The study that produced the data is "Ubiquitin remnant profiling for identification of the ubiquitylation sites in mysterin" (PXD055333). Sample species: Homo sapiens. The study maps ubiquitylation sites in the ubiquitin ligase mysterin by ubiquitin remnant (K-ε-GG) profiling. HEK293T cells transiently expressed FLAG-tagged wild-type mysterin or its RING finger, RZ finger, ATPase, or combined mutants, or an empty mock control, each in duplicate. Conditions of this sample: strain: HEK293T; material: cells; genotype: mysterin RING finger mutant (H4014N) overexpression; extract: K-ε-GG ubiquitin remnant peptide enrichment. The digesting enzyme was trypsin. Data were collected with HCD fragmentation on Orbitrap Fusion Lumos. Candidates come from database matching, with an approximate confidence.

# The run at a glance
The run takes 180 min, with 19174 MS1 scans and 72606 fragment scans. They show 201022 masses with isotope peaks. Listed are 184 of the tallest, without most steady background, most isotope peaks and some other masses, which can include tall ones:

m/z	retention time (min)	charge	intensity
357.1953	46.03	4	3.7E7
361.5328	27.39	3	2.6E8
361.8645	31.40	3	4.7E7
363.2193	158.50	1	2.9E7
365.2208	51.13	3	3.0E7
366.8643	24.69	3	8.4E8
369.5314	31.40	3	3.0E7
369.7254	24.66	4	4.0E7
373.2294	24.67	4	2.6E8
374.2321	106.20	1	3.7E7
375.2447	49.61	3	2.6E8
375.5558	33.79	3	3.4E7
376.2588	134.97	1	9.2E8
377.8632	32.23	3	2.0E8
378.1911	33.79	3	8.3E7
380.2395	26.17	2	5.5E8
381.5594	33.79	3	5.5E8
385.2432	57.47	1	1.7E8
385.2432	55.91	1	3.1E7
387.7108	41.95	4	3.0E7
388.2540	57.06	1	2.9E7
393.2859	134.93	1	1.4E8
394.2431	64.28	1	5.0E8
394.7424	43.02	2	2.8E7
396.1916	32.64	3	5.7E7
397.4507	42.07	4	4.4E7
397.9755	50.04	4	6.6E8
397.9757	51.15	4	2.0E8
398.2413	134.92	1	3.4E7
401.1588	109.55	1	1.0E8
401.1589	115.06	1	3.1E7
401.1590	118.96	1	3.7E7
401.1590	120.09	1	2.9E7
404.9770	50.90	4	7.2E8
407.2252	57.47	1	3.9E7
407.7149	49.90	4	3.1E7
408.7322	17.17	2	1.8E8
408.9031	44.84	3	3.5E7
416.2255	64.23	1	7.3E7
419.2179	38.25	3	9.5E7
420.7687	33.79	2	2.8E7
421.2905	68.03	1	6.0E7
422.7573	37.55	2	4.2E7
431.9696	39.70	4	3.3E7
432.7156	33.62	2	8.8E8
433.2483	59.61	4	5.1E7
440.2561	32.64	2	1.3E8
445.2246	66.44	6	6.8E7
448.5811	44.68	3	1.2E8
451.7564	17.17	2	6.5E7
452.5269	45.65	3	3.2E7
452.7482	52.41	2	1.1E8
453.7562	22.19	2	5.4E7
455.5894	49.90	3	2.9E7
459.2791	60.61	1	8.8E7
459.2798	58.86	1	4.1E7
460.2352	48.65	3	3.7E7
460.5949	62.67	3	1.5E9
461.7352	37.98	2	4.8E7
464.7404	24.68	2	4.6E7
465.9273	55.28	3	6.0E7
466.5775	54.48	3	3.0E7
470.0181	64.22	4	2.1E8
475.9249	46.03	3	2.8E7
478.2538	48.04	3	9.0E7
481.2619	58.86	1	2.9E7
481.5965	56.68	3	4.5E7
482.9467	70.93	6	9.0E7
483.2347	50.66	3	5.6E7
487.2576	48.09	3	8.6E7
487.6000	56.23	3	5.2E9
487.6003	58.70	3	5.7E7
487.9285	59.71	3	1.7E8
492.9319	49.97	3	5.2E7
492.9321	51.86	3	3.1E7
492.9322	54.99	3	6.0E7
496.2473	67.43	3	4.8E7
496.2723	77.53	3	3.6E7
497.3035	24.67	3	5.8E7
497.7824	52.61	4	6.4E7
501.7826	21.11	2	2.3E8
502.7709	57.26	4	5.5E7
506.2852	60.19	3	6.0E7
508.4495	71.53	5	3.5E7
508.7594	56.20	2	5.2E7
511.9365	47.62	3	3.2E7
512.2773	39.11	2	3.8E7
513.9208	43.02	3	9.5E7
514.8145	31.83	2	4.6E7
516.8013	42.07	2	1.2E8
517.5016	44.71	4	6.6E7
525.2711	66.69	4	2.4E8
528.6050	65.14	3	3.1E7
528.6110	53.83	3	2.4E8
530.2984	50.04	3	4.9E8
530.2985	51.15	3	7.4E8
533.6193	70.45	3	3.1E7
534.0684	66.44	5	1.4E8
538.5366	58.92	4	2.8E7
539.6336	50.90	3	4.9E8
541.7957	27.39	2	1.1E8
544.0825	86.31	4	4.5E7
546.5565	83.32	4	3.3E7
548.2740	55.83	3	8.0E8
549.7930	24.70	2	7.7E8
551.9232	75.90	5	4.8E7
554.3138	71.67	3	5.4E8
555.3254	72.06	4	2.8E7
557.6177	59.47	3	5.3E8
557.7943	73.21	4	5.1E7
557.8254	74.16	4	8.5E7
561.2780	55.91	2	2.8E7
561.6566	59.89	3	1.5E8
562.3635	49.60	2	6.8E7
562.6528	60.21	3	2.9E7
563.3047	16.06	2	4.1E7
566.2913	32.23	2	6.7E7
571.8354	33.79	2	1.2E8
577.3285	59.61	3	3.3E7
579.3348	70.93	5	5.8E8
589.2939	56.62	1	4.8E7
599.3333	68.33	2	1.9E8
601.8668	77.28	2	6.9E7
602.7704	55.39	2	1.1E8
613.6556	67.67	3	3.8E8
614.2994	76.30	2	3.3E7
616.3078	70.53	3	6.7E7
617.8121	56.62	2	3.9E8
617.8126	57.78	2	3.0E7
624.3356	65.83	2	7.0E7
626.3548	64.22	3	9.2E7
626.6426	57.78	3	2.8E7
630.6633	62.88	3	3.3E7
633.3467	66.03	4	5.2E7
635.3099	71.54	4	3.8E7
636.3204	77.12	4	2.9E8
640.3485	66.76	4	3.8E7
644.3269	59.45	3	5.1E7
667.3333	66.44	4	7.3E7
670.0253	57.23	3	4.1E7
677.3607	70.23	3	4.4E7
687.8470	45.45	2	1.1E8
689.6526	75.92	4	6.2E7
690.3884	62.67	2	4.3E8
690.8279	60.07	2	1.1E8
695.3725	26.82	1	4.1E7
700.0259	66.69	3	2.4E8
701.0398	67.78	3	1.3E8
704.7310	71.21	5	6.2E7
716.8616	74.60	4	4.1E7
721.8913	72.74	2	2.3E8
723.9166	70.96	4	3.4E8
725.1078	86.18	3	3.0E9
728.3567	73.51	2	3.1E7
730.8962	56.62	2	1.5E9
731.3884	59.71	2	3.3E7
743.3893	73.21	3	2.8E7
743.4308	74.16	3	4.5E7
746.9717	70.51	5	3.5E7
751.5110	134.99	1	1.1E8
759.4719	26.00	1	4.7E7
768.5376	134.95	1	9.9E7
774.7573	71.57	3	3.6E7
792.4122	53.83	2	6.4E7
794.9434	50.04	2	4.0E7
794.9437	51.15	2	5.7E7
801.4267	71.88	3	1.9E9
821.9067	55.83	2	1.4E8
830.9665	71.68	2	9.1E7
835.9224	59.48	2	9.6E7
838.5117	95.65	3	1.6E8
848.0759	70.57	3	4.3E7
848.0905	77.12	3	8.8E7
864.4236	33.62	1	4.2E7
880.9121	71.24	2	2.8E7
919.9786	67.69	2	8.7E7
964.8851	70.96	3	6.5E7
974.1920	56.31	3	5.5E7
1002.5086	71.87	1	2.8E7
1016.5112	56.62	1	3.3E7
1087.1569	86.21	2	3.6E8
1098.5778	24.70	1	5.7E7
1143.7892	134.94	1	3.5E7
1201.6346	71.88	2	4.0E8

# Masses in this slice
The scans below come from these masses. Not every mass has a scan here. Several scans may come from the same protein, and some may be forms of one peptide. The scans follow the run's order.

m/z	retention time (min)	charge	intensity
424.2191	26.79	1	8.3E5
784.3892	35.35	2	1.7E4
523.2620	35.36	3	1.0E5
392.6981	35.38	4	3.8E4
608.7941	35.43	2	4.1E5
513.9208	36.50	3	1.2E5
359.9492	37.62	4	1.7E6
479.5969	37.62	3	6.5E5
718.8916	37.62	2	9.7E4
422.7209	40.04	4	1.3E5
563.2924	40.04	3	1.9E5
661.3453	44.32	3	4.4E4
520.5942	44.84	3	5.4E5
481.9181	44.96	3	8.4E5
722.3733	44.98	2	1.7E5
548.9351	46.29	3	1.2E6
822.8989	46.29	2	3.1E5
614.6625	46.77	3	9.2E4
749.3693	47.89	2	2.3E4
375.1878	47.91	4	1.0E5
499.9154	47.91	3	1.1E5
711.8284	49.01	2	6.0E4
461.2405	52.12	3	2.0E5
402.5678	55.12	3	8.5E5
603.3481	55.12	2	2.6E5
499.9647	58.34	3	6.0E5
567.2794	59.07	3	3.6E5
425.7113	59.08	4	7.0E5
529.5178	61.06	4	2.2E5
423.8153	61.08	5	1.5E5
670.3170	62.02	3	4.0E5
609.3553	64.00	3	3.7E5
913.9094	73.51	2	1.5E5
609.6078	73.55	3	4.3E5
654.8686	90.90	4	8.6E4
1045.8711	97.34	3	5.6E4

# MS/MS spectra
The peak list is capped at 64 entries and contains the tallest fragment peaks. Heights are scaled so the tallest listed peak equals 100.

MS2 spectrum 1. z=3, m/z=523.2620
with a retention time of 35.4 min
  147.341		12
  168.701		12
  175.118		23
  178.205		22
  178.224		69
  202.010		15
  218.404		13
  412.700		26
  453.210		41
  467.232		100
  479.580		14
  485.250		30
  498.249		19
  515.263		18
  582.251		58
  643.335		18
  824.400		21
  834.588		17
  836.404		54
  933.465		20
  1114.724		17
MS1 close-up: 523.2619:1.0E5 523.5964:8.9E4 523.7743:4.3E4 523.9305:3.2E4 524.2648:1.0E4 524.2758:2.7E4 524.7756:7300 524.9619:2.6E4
Annotated peaks:
- y1 +R, 175.118
- y3 +YD, 453.210
- y4 +E, 582.251
- y5 +K[GG], 824.400
- y5++, 412.700
- b6, 643.335
- b8-NH3++, 485.250
What it could be:
1) KQSEGLTK[GG]EYDR (strong, 90%)
Protein: B-cell receptor-associated protein 31 (BCAP31, P51572)

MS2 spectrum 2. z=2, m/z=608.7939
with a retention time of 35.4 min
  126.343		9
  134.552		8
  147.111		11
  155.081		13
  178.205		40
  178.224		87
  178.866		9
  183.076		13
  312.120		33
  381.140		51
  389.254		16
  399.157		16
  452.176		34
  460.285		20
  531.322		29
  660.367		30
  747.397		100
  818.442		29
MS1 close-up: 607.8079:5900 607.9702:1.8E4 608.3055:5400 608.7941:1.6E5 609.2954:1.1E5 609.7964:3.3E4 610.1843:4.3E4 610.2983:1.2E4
Annotated peaks:
- y1 +K, 147.111
- y2 +K[GG], 389.254
- y3 +A, 460.285
- y4 +A, 531.322
- y5 +E, 660.367
- y6 +S, 747.397
- y7 +A, 818.442
- b2 +[Gln->pyro-Glu]-QA, 183.076
- b3 +E, 312.120
- b4 +S, 399.157
- b4-H2O, 381.140
- b5-H2O, 452.176
- a2, 155.081
What it could be:
1) [Gln->pyro-Glu]-QAESASEAAK[GG]K (strong, 95%)
Protein: B-cell receptor-associated protein 31 (BCAP31, P51572)

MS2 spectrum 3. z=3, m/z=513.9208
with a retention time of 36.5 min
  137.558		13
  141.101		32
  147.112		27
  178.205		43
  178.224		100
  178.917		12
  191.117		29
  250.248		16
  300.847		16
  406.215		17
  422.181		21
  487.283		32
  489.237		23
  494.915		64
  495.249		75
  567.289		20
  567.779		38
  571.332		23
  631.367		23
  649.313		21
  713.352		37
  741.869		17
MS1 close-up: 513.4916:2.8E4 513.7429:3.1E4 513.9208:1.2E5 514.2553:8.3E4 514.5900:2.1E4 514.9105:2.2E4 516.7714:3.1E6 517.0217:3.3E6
Annotated peaks:
- y1 +K, 147.112
- y5, 631.367
- y9++, 567.779
- y10++ +Y, 649.313
- b2 +K[GG]Y, 406.215
What it could be:
1) K[GG]YMEENDQLKK (strong, 90%)
Protein: B-cell receptor-associated protein 31 (BCAP31, P51572)

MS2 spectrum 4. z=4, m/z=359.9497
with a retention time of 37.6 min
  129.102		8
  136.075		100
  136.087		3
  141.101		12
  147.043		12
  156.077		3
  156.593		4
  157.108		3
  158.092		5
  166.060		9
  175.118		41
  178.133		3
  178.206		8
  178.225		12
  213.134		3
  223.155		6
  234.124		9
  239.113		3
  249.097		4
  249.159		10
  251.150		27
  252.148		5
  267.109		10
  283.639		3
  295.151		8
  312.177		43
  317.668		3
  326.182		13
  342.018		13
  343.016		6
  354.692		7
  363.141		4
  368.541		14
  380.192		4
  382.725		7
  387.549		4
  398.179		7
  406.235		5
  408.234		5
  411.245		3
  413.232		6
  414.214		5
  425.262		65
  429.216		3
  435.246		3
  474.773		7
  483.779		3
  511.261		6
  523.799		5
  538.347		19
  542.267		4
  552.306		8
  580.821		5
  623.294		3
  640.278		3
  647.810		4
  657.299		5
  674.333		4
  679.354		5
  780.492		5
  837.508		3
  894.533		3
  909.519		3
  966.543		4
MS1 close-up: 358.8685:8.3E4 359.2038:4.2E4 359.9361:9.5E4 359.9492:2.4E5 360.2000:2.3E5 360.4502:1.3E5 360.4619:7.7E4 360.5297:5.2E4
Annotated peaks:
- y1 +R, 175.118
- y2 +H, 312.177
- y2++, 156.593
- y3 +I, 425.262
- y3++, 213.134
- y4 +I, 538.347
- y5 +K[GG], 780.492
- y6 +N, 894.533
- y8++ +HE, 580.821
- y8+++, 387.549
- b3 +YLH, 414.214
- b5 +EN, 657.299
- y1-H2O, 157.108
- y1-NH3, 158.092
- y2-NH3, 295.151
- y3-NH3, 408.234
- b5-NH3, 640.278
- a2, 249.159
- internal-LH-CO, 223.155
- internal-HE-CO, 239.113
- internal-HE-H2O, 249.097
- internal-LH, 251.150
- internal-HE, 267.109
- internal-LHE, 380.192
- internal-HENK[GG], 623.294
- Imm-Y, 136.075
What it could be:
1) YLHENK[GG]IIHR (very strong, 99%)
Protein: Inhibitor of nuclear factor kappa-B kinase subunit alpha (CHUK, O15111)

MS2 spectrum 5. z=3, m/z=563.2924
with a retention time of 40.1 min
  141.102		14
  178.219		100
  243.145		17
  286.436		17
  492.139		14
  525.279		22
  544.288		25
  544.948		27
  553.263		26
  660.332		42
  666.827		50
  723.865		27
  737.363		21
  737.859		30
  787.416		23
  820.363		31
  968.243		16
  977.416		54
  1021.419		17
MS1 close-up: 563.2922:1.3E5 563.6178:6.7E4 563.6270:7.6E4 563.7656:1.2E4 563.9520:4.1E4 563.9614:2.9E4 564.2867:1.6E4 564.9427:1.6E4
Annotated peaks:
- y8, 977.416
- y9++ +K, 553.263
- y11++ +LN, 666.827
What it could be:
1) K[GG]LLNKPENC[Carbamidomethyl]C[Carbamidomethyl]GLK (strong, 90%)
Protein: Inhibitor of nuclear factor kappa-B kinase subunit alpha (CHUK, O15111)

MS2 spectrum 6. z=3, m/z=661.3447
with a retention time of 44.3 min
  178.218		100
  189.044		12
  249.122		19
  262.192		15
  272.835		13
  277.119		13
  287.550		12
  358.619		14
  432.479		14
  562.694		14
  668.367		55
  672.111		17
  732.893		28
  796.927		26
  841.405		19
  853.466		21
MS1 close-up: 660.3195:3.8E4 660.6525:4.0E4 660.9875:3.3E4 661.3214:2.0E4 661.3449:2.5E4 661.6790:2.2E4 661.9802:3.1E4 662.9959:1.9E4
Annotated peaks:
- y11++, 668.367
- y12++ +E, 732.893
- y13++ +Q, 796.927
- y14++ +I, 853.466
- b2 +EF, 277.119
- a2, 249.122
What it could be:
1) EFIQEPAK[GG]NRPGPQTR (strong, 90%)
Protein: Protein arginine N-methyltransferase 5 (PRMT5, O14744)

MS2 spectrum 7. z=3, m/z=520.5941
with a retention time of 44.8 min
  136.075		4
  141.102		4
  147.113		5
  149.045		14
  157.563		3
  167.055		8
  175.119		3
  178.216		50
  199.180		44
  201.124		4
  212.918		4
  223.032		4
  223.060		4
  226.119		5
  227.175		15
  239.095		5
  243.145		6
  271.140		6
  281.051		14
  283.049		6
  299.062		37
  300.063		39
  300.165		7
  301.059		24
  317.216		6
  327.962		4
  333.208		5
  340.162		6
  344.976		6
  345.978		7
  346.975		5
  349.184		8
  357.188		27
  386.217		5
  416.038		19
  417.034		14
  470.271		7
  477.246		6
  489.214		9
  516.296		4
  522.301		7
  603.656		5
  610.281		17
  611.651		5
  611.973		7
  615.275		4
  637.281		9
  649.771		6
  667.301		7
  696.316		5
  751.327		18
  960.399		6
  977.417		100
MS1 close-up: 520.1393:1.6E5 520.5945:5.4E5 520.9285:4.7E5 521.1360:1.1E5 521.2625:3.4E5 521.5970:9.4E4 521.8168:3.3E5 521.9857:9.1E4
Annotated peaks:
- y1 +K, 147.113
- y3 +GL, 317.216
- y4 +C[Carbamidomethyl], 477.246
- y5 +C[Carbamidomethyl], 637.281
- y6 +N, 751.327
- y8 +PE, 977.417
- y8++, 489.214
- y9++ +K[GG], 610.281
- y10++ +N, 667.301
- b2 +LL, 227.175
- y8-NH3, 960.399
- a2, 199.180
- internal-LNK[GG], 470.271
What it could be:
1) LLNK[GG]PENC[Carbamidomethyl]C[Carbamidomethyl]GLK (very strong, 99%)
Protein: Inhibitor of nuclear factor kappa-B kinase subunit alpha (CHUK, O15111)

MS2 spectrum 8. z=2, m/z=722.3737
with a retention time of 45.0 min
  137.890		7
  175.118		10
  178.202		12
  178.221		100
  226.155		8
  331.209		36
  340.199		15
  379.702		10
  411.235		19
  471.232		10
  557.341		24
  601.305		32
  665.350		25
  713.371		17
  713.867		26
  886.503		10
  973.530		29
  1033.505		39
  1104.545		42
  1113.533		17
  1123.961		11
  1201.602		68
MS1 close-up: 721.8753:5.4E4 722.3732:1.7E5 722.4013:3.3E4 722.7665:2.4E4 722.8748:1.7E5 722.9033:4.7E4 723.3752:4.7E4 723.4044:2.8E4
Annotated peaks:
- y1 +R, 175.118
- y3 +GV, 331.209
- y9, 1033.505
- y10 +A, 1104.545
- y11 +P, 1201.602
- y11++, 601.305
- b2 +K[GG]P, 340.199
- b3 +A, 411.235
- b9, 1113.533
- precursor-H2O++, 713.371
- precursor-NH3++, 713.867
What it could be:
1) K[GG]PASQC[Carbamidomethyl]VLDGVR (strong, 90%)
Protein: Inhibitor of nuclear factor kappa-B kinase subunit alpha (CHUK, O15111)

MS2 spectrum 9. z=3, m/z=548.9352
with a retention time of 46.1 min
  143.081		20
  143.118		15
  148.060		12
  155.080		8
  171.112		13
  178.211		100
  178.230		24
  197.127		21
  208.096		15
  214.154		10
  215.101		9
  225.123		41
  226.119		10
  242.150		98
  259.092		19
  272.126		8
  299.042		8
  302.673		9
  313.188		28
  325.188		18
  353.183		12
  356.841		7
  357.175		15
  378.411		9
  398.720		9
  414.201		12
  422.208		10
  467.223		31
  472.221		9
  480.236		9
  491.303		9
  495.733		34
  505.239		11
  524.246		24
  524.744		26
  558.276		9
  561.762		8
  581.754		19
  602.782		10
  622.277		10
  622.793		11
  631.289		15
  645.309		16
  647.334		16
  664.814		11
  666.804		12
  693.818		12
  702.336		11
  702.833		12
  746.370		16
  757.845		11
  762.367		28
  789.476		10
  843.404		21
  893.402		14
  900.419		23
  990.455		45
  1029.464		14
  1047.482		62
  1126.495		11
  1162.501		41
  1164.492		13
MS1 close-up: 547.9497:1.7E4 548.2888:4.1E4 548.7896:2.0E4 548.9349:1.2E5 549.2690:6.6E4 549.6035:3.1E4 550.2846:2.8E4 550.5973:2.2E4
Annotated peaks:
- y1 +E, 148.060
- y4 +KK[GG]E, 647.334
- y5 +D, 762.367
- y6 +M, 893.402
- y7 +P, 990.455
- y7++, 495.733
- y8 +G, 1047.482
- y8++, 524.246
- y9 +D, 1162.501
- y9++, 581.754
- y10++ +V, 631.289
- y11++ +A, 666.804
- y12++ +A, 702.336
- b2 +LQ, 242.150
- b3 +A, 313.188
- y2-H2O, 259.092
- y8-H2O, 1029.464
- y10-H2O++, 622.277
- y12-NH3++, 693.818
- y13-NH3++, 757.845
- b2-NH3, 225.123
- a2, 214.154
- internal-AA, 143.081
- internal-AV-CO, 143.118
- internal-GP, 155.080
- internal-AV, 171.112
- internal-VD, 215.101
- internal-VDG, 272.126
- internal-AAVD, 357.175
- internal-PMDK, 472.221
- internal-PMDKK[GG]E, 843.404
- y8++ isotope, 524.744
- y12++ isotope, 702.833
What it could be:
1) LQAAVDGPMDKK[GG]EE (weak, 55%)
2) LQAAVDGPMDK[GG]KEE (weak, 40%)
Too few site-determining ions to place the modification firmly.
Protein: B-cell receptor-associated protein 31 (BCAP31, P51572)

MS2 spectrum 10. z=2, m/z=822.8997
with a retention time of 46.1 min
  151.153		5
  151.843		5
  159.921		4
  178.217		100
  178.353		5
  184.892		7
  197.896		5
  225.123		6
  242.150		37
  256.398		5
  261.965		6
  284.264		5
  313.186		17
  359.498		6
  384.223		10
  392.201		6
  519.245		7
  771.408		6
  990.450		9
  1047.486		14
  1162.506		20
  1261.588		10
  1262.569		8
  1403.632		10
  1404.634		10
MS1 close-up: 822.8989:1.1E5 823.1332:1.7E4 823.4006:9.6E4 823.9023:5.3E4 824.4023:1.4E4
Annotated peaks:
- y3 +K[GG]EE, 519.245
- y7, 990.450
- y8 +G, 1047.486
- y9 +D, 1162.506
- y10 +V, 1261.588
- y12 +AA, 1403.632
- b2 +LQ, 242.150
- b3 +A, 313.186
- b4 +A, 384.223
- b2-NH3, 225.123
- y12 isotope, 1404.634
What it could be:
1) LQAAVDGPMDKK[GG]EE (moderate, 65%)
2) LQAAVDGPMDK[GG]KEE (very weak, 30%)
Too few site-determining ions to place the modification firmly.
Protein: B-cell receptor-associated protein 31 (BCAP31, P51572)

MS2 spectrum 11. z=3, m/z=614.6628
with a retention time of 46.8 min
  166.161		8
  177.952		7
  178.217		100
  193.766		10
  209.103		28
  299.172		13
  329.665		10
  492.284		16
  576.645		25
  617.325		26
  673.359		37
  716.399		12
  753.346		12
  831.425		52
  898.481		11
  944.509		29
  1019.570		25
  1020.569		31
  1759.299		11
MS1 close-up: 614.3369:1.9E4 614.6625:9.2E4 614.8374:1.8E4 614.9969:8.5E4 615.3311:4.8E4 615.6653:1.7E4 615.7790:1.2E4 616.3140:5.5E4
Annotated peaks:
- y6, 617.325
- y7 +V, 716.399
- y8 +D, 831.425
- y9 +L, 944.509
- b9, 898.481
- internal-GAAV, 299.172
What it could be:
1) KGAAVDGGK[GG]LDVGNAEVK (weak, 55%)
Protein: B-cell receptor-associated protein 31 (BCAP31, P51572), if the peptide is right

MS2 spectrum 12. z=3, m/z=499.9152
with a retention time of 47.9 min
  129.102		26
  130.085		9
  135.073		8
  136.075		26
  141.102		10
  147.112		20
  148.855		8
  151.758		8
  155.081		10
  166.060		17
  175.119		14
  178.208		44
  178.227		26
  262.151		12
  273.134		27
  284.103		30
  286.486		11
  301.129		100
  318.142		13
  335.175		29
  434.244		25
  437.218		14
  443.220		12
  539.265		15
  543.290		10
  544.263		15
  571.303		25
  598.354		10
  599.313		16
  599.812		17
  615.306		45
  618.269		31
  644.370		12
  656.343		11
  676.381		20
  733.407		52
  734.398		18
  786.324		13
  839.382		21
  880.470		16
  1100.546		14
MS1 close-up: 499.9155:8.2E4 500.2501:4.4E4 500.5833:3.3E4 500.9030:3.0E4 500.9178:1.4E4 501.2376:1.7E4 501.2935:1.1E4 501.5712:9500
Annotated peaks:
- y1 +K, 147.112
- y3 +GM, 335.175
- y4 +V, 434.244
- y5 +K[GG], 676.381
- y6 +G, 733.407
- y7 +F, 880.470
- y9 +GY, 1100.546
- y10++ +P, 599.313
- b2 +YH, 301.129
- b5 +PGY, 618.269
- y1-H2O, 129.102
- y1-NH3, 130.085
- y3-NH3, 318.142
- a2, 273.134
- internal-PG, 155.081
- Imm-Y, 136.075
- y10++ isotope, 599.812
What it could be:
1) YHPGYFGK[GG]VGMK (very strong, 99%)
Protein: Large ribosomal subunit protein uL15 (RPL27A, P46776)

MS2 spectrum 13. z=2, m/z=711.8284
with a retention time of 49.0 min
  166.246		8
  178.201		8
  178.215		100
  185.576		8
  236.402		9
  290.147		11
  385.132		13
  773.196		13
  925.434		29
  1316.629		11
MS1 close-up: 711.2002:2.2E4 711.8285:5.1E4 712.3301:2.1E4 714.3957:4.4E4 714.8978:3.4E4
Annotated peaks:
- y2 +DR, 290.147
- y6, 925.434
- b4, 385.132
What it could be:
1) [Gln->pyro-Glu]-QSEGLTK[GG]EYDR (strong, 90%)
Protein: B-cell receptor-associated protein 31 (BCAP31, P51572)

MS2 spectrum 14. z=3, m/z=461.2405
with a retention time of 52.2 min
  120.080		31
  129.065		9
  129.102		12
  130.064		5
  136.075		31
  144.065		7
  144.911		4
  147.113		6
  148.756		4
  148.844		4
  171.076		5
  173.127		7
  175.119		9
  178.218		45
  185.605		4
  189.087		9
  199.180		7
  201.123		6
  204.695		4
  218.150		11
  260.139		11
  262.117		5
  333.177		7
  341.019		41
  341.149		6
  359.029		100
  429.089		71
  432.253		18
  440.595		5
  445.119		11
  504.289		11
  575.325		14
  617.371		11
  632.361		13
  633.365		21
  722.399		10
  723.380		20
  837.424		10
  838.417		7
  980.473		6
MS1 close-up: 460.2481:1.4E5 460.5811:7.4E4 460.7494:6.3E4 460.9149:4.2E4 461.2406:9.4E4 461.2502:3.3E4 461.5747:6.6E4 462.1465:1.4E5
Annotated peaks: -
What it could be: unidentified

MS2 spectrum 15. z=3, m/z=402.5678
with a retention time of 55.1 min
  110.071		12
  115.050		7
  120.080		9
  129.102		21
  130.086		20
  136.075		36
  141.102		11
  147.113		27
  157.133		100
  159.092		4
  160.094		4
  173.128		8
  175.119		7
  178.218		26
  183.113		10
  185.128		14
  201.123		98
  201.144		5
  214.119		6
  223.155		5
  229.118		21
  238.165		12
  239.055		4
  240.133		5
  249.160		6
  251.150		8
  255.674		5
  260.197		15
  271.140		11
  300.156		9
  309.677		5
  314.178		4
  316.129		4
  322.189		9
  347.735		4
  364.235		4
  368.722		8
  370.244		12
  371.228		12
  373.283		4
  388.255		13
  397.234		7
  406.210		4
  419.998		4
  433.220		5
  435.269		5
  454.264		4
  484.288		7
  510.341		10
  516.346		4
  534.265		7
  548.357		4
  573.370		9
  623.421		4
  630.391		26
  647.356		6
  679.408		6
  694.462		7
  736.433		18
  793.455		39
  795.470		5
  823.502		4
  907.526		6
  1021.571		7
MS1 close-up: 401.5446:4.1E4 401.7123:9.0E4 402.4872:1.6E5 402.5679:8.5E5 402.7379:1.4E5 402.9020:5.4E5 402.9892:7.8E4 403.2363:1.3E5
Annotated peaks:
- y1 +K, 147.113
- y2 +L, 260.197
- y3 +Q, 388.255
- y4 +K[GG], 630.391
- y5 +Y, 793.455
- y5++, 397.234
- y7 +DL, 1021.571
- b2 +AI, 185.128
- b3 +D, 300.156
- y1-H2O, 129.102
- y1-NH3, 130.086
- y3-H2O, 370.244
- y3-NH3, 371.228
- a2, 157.133
- internal-ID-CO, 201.123
- internal-ID, 229.118
- internal-YK[GG], 406.210
- internal-K[GG]QL, 484.288
- internal-YK[GG]Q, 534.265
- Imm-Y, 136.075
What it could be:
1) AIDLYK[GG]QLK (very strong, 99%)
Protein: Inhibitor of nuclear factor kappa-B kinase subunit alpha (CHUK, O15111)

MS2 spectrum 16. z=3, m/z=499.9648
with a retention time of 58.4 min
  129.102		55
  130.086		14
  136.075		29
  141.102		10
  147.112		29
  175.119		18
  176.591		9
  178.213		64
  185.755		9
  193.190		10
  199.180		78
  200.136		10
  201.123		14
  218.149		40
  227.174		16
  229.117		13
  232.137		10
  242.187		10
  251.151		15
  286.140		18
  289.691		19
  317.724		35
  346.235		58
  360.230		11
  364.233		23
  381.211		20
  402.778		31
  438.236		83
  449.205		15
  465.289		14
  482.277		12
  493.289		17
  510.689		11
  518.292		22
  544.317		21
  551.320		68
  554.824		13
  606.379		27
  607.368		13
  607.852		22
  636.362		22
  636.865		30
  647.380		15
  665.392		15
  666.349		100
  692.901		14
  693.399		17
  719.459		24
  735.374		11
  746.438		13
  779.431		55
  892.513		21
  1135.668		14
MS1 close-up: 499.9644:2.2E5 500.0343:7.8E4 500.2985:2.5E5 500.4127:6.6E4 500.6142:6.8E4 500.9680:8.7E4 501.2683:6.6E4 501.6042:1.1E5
Annotated peaks:
- y1 +K, 147.112
- y2 +A, 218.149
- y3 +Y, 381.211
- y4 +G, 438.236
- y5 +L, 551.320
- y6 +D, 666.349
- y7 +I, 779.431
- y8 +I, 892.513
- y10++ +HK[GG], 636.362
- y11++ +I, 692.901
- b2 +II, 227.174
- b3 +H, 364.233
- b4 +K[GG], 606.379
- b5 +I, 719.459
- b5++, 360.230
- y1-H2O, 129.102
- y1-NH3, 130.086
- y2-NH3, 201.123
- b7-H2O++, 465.289
- a2, 199.180
- internal-ID, 229.117
- internal-IH, 251.151
- internal-DLG, 286.140
- internal-DLGY, 449.205
- internal-IHK[GG], 493.289
- Imm-Y, 136.075
- y10++ isotope, 636.865
- y11++ isotope, 693.399
What it could be:
1) IIHK[GG]IIDLGYAK (moderate, 75%)
2) LIHK[GG]IIDLGYAK (very weak, 20%)
Leucine and isoleucine cannot be told apart here.
Protein: Inhibitor of nuclear factor kappa-B kinase subunit alpha (CHUK, O15111) (or a close relative)

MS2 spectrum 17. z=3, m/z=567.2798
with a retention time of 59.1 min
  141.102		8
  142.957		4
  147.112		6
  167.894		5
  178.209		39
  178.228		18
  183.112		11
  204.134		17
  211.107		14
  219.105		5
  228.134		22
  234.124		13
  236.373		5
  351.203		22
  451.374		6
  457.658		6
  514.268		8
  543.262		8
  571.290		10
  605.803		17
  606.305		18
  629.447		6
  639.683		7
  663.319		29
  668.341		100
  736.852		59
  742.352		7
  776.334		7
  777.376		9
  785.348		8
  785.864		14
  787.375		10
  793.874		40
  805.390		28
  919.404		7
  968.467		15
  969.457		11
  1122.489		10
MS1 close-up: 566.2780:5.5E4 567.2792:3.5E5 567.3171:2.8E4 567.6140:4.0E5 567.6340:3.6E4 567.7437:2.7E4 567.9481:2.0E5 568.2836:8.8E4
Annotated peaks:
- y1 +K, 147.112
- y2 +G, 204.134
- y3 +F, 351.203
- y4 +Y, 514.268
- y5 +G, 571.290
- y6 +P, 668.341
- y7 +H, 805.390
- y8 +Y, 968.467
- y9++ +K[GG], 605.803
- y10++ +D, 663.319
- y11++ +F, 736.852
- y12++ +N, 793.874
- b2 +IN, 228.134
- b12++, 777.376
- y12-NH3++, 785.348
- b2-NH3, 211.107
- y9++ isotope, 606.305
What it could be:
1) INFDK[GG]YHPGYFGK (very strong, 99%)
Protein: Large ribosomal subunit protein uL15 (RPL27A, P46776)

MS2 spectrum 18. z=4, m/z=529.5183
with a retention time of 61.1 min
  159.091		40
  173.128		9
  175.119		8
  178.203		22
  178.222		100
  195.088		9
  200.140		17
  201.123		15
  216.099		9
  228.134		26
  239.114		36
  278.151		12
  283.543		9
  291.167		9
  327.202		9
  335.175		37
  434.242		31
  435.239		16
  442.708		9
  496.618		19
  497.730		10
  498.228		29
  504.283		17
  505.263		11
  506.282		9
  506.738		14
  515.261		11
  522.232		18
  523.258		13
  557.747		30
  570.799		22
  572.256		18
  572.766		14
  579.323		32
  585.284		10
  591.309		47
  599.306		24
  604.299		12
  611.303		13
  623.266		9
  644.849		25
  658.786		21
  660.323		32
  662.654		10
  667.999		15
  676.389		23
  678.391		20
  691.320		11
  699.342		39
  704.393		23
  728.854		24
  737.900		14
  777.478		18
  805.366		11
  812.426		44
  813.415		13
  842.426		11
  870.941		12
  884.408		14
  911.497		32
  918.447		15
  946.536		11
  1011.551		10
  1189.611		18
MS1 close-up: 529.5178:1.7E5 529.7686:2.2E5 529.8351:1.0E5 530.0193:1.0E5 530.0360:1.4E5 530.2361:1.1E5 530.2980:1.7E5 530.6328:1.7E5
Against scan 12, this peptide measures about 617.32 Da heavier. The peaks in common include scan 12's y3, y4, y5 and y10++. Shifted by that mass: that scan's b2 to 918.447 (b7 here).
Annotated peaks:
- y2 +MK, 278.151
- y3 +G, 335.175
- y4 +V, 434.242
- y5 +K[GG], 676.389
- y10++, 599.306
- y13++ +KYH, 813.415
- y16+++ +NFD, 667.999
- b2 +IN, 228.134
- b7, 918.447
- a2, 200.140
What it could be:
1) INFDKYHPGYFGK[GG]VGMK (very strong, 99%)
Protein: Large ribosomal subunit protein uL15 (RPL27A, P46776)

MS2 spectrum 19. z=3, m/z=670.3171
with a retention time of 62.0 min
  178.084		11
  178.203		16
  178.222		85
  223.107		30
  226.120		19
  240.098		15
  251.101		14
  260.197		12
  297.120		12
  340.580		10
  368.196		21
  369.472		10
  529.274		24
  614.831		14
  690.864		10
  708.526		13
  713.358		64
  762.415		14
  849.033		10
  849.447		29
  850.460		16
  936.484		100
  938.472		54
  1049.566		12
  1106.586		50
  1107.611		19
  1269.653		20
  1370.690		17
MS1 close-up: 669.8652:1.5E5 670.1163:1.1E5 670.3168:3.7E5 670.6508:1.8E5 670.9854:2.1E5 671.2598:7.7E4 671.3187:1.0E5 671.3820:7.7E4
Annotated peaks:
- y2 +LK, 260.197
- y5 +EK[GG]M, 762.415
- y6 +S, 849.447
- y7 +S, 936.484
- y8 +I, 1049.566
- y9 +G, 1106.586
- y10 +Y, 1269.653
- y11 +T, 1370.690
- b2 +YS, 251.101
- a2, 223.107
What it could be:
1) YSEQMTYGISSEK[GG]MLK (very strong, 99%)
Protein: Inhibitor of nuclear factor kappa-B kinase subunit alpha (CHUK, O15111)

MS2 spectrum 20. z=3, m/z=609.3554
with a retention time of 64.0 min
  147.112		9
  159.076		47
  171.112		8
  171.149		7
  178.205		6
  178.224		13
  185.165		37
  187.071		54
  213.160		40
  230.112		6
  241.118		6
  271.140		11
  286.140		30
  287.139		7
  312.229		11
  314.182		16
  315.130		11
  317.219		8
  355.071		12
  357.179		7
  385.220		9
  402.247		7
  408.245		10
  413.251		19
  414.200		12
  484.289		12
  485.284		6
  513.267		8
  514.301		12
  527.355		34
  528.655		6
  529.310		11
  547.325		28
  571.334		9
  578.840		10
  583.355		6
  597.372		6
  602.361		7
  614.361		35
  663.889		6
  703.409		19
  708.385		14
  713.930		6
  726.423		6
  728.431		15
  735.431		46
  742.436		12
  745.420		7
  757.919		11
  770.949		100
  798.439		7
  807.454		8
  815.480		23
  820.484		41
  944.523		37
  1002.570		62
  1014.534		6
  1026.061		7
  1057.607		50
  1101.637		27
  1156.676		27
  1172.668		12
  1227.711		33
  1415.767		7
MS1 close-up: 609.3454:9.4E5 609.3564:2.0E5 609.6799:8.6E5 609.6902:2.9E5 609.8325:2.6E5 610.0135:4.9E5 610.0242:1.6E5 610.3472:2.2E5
Annotated peaks:
- y3 +VQR, 402.247
- y5 +SL, 602.361
- y6 +T, 703.409
- y8 +GK[GG], 1002.570
- y9 +V, 1101.637
- y10 +A, 1172.668
- y13 +GDA, 1415.767
- y13++, 708.385
- y14++ +V, 757.919
- y15++ +V, 807.454
- b2 +VL, 213.160
- b3 +V, 312.229
- y3-NH3, 385.220
- y15-H2O++, 798.439
- a2, 185.165
- internal-GDAA, 315.130
- internal-DAAV, 357.179
What it could be:
1) VLVVGDAAVGK[GG]TSLVQR (very strong, 99%)
Protein: Ras-related protein Rab-7L1 (RAB29, O14966)

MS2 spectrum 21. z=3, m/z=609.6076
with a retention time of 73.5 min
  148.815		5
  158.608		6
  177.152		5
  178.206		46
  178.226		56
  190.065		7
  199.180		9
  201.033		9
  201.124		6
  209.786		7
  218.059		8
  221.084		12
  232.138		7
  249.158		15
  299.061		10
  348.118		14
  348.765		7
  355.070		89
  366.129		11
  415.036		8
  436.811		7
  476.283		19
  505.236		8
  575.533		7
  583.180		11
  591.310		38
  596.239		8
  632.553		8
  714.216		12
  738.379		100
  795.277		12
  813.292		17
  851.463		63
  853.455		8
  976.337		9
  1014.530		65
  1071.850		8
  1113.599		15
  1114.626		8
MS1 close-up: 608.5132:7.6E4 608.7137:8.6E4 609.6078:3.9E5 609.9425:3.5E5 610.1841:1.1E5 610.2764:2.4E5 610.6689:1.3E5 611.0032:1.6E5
Annotated peaks:
- y3 +K[GG]SK, 476.283
- y4 +D, 591.310
- y5 +F, 738.379
- y6 +L, 851.463
- y7 +Y, 1014.530
- y8 +V, 1113.599
- b2 +GC[Carbamidomethyl], 218.059
- b5 +DSY, 583.180
- b6 +M, 714.216
- b7 +V, 813.292
- b7-H2O, 795.277
- a2, 190.065
- internal-DSY-H2O, 348.118
- internal-DSY, 366.129
What it could be:
1) GC[Carbamidomethyl]DSYMVYLFDK[GG]SK (very strong, 98%)
Protein: Inhibitor of nuclear factor kappa-B kinase subunit alpha (CHUK, O15111)

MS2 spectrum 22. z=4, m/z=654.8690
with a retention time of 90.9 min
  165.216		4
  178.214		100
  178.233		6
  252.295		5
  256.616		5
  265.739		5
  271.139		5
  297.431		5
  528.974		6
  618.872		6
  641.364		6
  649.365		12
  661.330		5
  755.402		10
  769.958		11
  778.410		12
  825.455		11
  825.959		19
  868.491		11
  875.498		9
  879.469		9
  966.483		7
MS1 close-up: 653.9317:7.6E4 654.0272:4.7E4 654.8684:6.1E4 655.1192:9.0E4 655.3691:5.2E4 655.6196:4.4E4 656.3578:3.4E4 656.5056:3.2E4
Annotated peaks:
- y5, 649.365
- y6 +E, 778.410
- y7 +T, 879.469
- y8 +S, 966.483
- y14++, 825.455
- b5, 641.364
- b6 +N, 755.402
- b7 +L, 868.491
- b10++ +VLR, 618.872
- y14++ isotope, 825.959
What it could be:
1) LK[GG]DLGNLVLRPFGLSTENFQIK (strong, 90%)
Protein: Tetratricopeptide repeat protein 1 (TTC1, Q99614)

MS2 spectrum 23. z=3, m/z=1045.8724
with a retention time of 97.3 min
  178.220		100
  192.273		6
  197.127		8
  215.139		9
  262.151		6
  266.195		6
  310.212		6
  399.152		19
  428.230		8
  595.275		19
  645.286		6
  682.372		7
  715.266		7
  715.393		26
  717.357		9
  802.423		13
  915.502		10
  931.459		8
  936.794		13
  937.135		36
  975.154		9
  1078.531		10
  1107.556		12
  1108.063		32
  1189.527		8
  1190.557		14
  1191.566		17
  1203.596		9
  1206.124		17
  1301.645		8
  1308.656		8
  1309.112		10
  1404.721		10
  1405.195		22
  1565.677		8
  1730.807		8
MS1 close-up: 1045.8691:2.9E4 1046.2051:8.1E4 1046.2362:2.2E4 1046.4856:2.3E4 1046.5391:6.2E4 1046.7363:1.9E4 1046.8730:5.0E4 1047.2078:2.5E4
Annotated peaks:
- y2 +SR, 262.151
- y6, 715.393
- y7 +S, 802.423
- y8 +L, 915.502
- y10 +C[Carbamidomethyl]D, 1190.557
- y18++, 1108.063
- y20++ +PV, 1206.124
- y24++, 1404.721
- b2 +LT, 215.139
- b2-H2O, 197.127
- b3-H2O, 310.212
- y10 isotope, 1191.566
What it could be:
1) LTLPNGEPVPC[Carbamidomethyl]LLLAN[Deamidated]K[GG]C[Carbamidomethyl]DLSPWAVSR (moderate, 65%)
2) LTLPN[Deamidated]GEPVPC[Carbamidomethyl]LLLANK[GG]C[Carbamidomethyl]DLSPWAVSR (very weak, 25%)
Protein: Ras-related protein Rab-7L1 (RAB29, O14966)

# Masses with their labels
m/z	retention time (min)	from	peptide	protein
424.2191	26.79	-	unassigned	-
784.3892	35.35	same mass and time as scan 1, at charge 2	KQSEGLTK[GG]EYDR	BCAP31
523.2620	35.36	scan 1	KQSEGLTK[GG]EYDR	BCAP31
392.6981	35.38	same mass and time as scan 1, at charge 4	KQSEGLTK[GG]EYDR	BCAP31
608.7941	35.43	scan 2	[Gln->pyro-Glu]-QAESASEAAK[GG]K	BCAP31
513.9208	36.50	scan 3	K[GG]YMEENDQLKK	BCAP31
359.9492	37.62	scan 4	YLHENK[GG]IIHR	CHUK
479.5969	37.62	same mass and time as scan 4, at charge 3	YLHENK[GG]IIHR	CHUK
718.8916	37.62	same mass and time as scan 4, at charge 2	YLHENK[GG]IIHR	CHUK
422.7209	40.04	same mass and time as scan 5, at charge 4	K[GG]LLNKPENC[Carbamidomethyl]C[Carbamidomethyl]GLK	CHUK
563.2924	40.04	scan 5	K[GG]LLNKPENC[Carbamidomethyl]C[Carbamidomethyl]GLK	CHUK
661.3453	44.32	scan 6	EFIQEPAK[GG]NRPGPQTR	PRMT5
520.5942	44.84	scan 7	LLNK[GG]PENC[Carbamidomethyl]C[Carbamidomethyl]GLK	CHUK
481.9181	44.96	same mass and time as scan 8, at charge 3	K[GG]PASQC[Carbamidomethyl]VLDGVR	CHUK
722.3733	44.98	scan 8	K[GG]PASQC[Carbamidomethyl]VLDGVR	CHUK
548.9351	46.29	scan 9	LQAAVDGPMDKK[GG]EE (site uncertain)	BCAP31
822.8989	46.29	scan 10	LQAAVDGPMDKK[GG]EE (site uncertain)	BCAP31
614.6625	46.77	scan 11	KGAAVDGGK[GG]LDVGNAEVK (uncertain)	BCAP31, if the peptide is right
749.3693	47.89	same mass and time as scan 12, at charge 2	YHPGYFGK[GG]VGMK	RPL27A
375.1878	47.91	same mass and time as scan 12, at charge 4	YHPGYFGK[GG]VGMK	RPL27A
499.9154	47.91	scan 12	YHPGYFGK[GG]VGMK	RPL27A
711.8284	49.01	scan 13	[Gln->pyro-Glu]-QSEGLTK[GG]EYDR	BCAP31
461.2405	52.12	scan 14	unassigned	-
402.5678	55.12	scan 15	AIDLYK[GG]QLK	CHUK
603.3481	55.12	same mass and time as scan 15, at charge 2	AIDLYK[GG]QLK	CHUK
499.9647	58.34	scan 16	IIHK[GG]IIDLGYAK (I or L uncertain)	CHUK (or a close relative)
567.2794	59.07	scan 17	INFDK[GG]YHPGYFGK	RPL27A
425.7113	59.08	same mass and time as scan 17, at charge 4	INFDK[GG]YHPGYFGK	RPL27A
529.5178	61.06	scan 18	INFDKYHPGYFGK[GG]VGMK	RPL27A
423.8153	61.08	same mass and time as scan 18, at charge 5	INFDKYHPGYFGK[GG]VGMK	RPL27A
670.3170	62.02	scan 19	YSEQMTYGISSEK[GG]MLK	CHUK
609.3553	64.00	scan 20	VLVVGDAAVGK[GG]TSLVQR	RAB29
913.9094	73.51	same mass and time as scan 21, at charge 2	GC[Carbamidomethyl]DSYMVYLFDK[GG]SK	CHUK
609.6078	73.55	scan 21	GC[Carbamidomethyl]DSYMVYLFDK[GG]SK	CHUK
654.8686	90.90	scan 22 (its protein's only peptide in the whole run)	LK[GG]DLGNLVLRPFGLSTENFQIK	TTC1 (rests on one peptide)
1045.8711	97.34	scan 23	LTLPNGEPVPC[Carbamidomethyl]LLLAN[Deamidated]K[GG]C[Carbamidomethyl]DLSPWAVSR (uncertain)	RAB29

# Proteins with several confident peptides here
- Scans 1, 2, 3, 9, 10 and 13: 5 peptides of B-cell receptor-associated protein 31 (BCAP31, P51572). These scans cover residues 139-159, 214-225 and 233-246 of its 246 residues. Scan 11 may belong here too.
- Scans 4, 5, 7, 8, 15, 16, 19 and 21: 8 peptides of Inhibitor of nuclear factor kappa-B kinase subunit alpha (CHUK, O15111). These scans cover residues 105-117, 134-143, 159-170, 366-391, 494-509 and 564-572 of its 745 residues. 1 of the peptides could also come from a close relative.
- Scans 12, 17 and 18: 3 peptides of Large ribosomal subunit protein uL15 (RPL27A, P46776). These scans cover residues 43-59 of its 148 residues.
- Scans 20 and 23: 2 peptides of Ras-related protein Rab-7L1 (RAB29, O14966). These scans cover residues 10-26 and 110-136 of its 203 residues.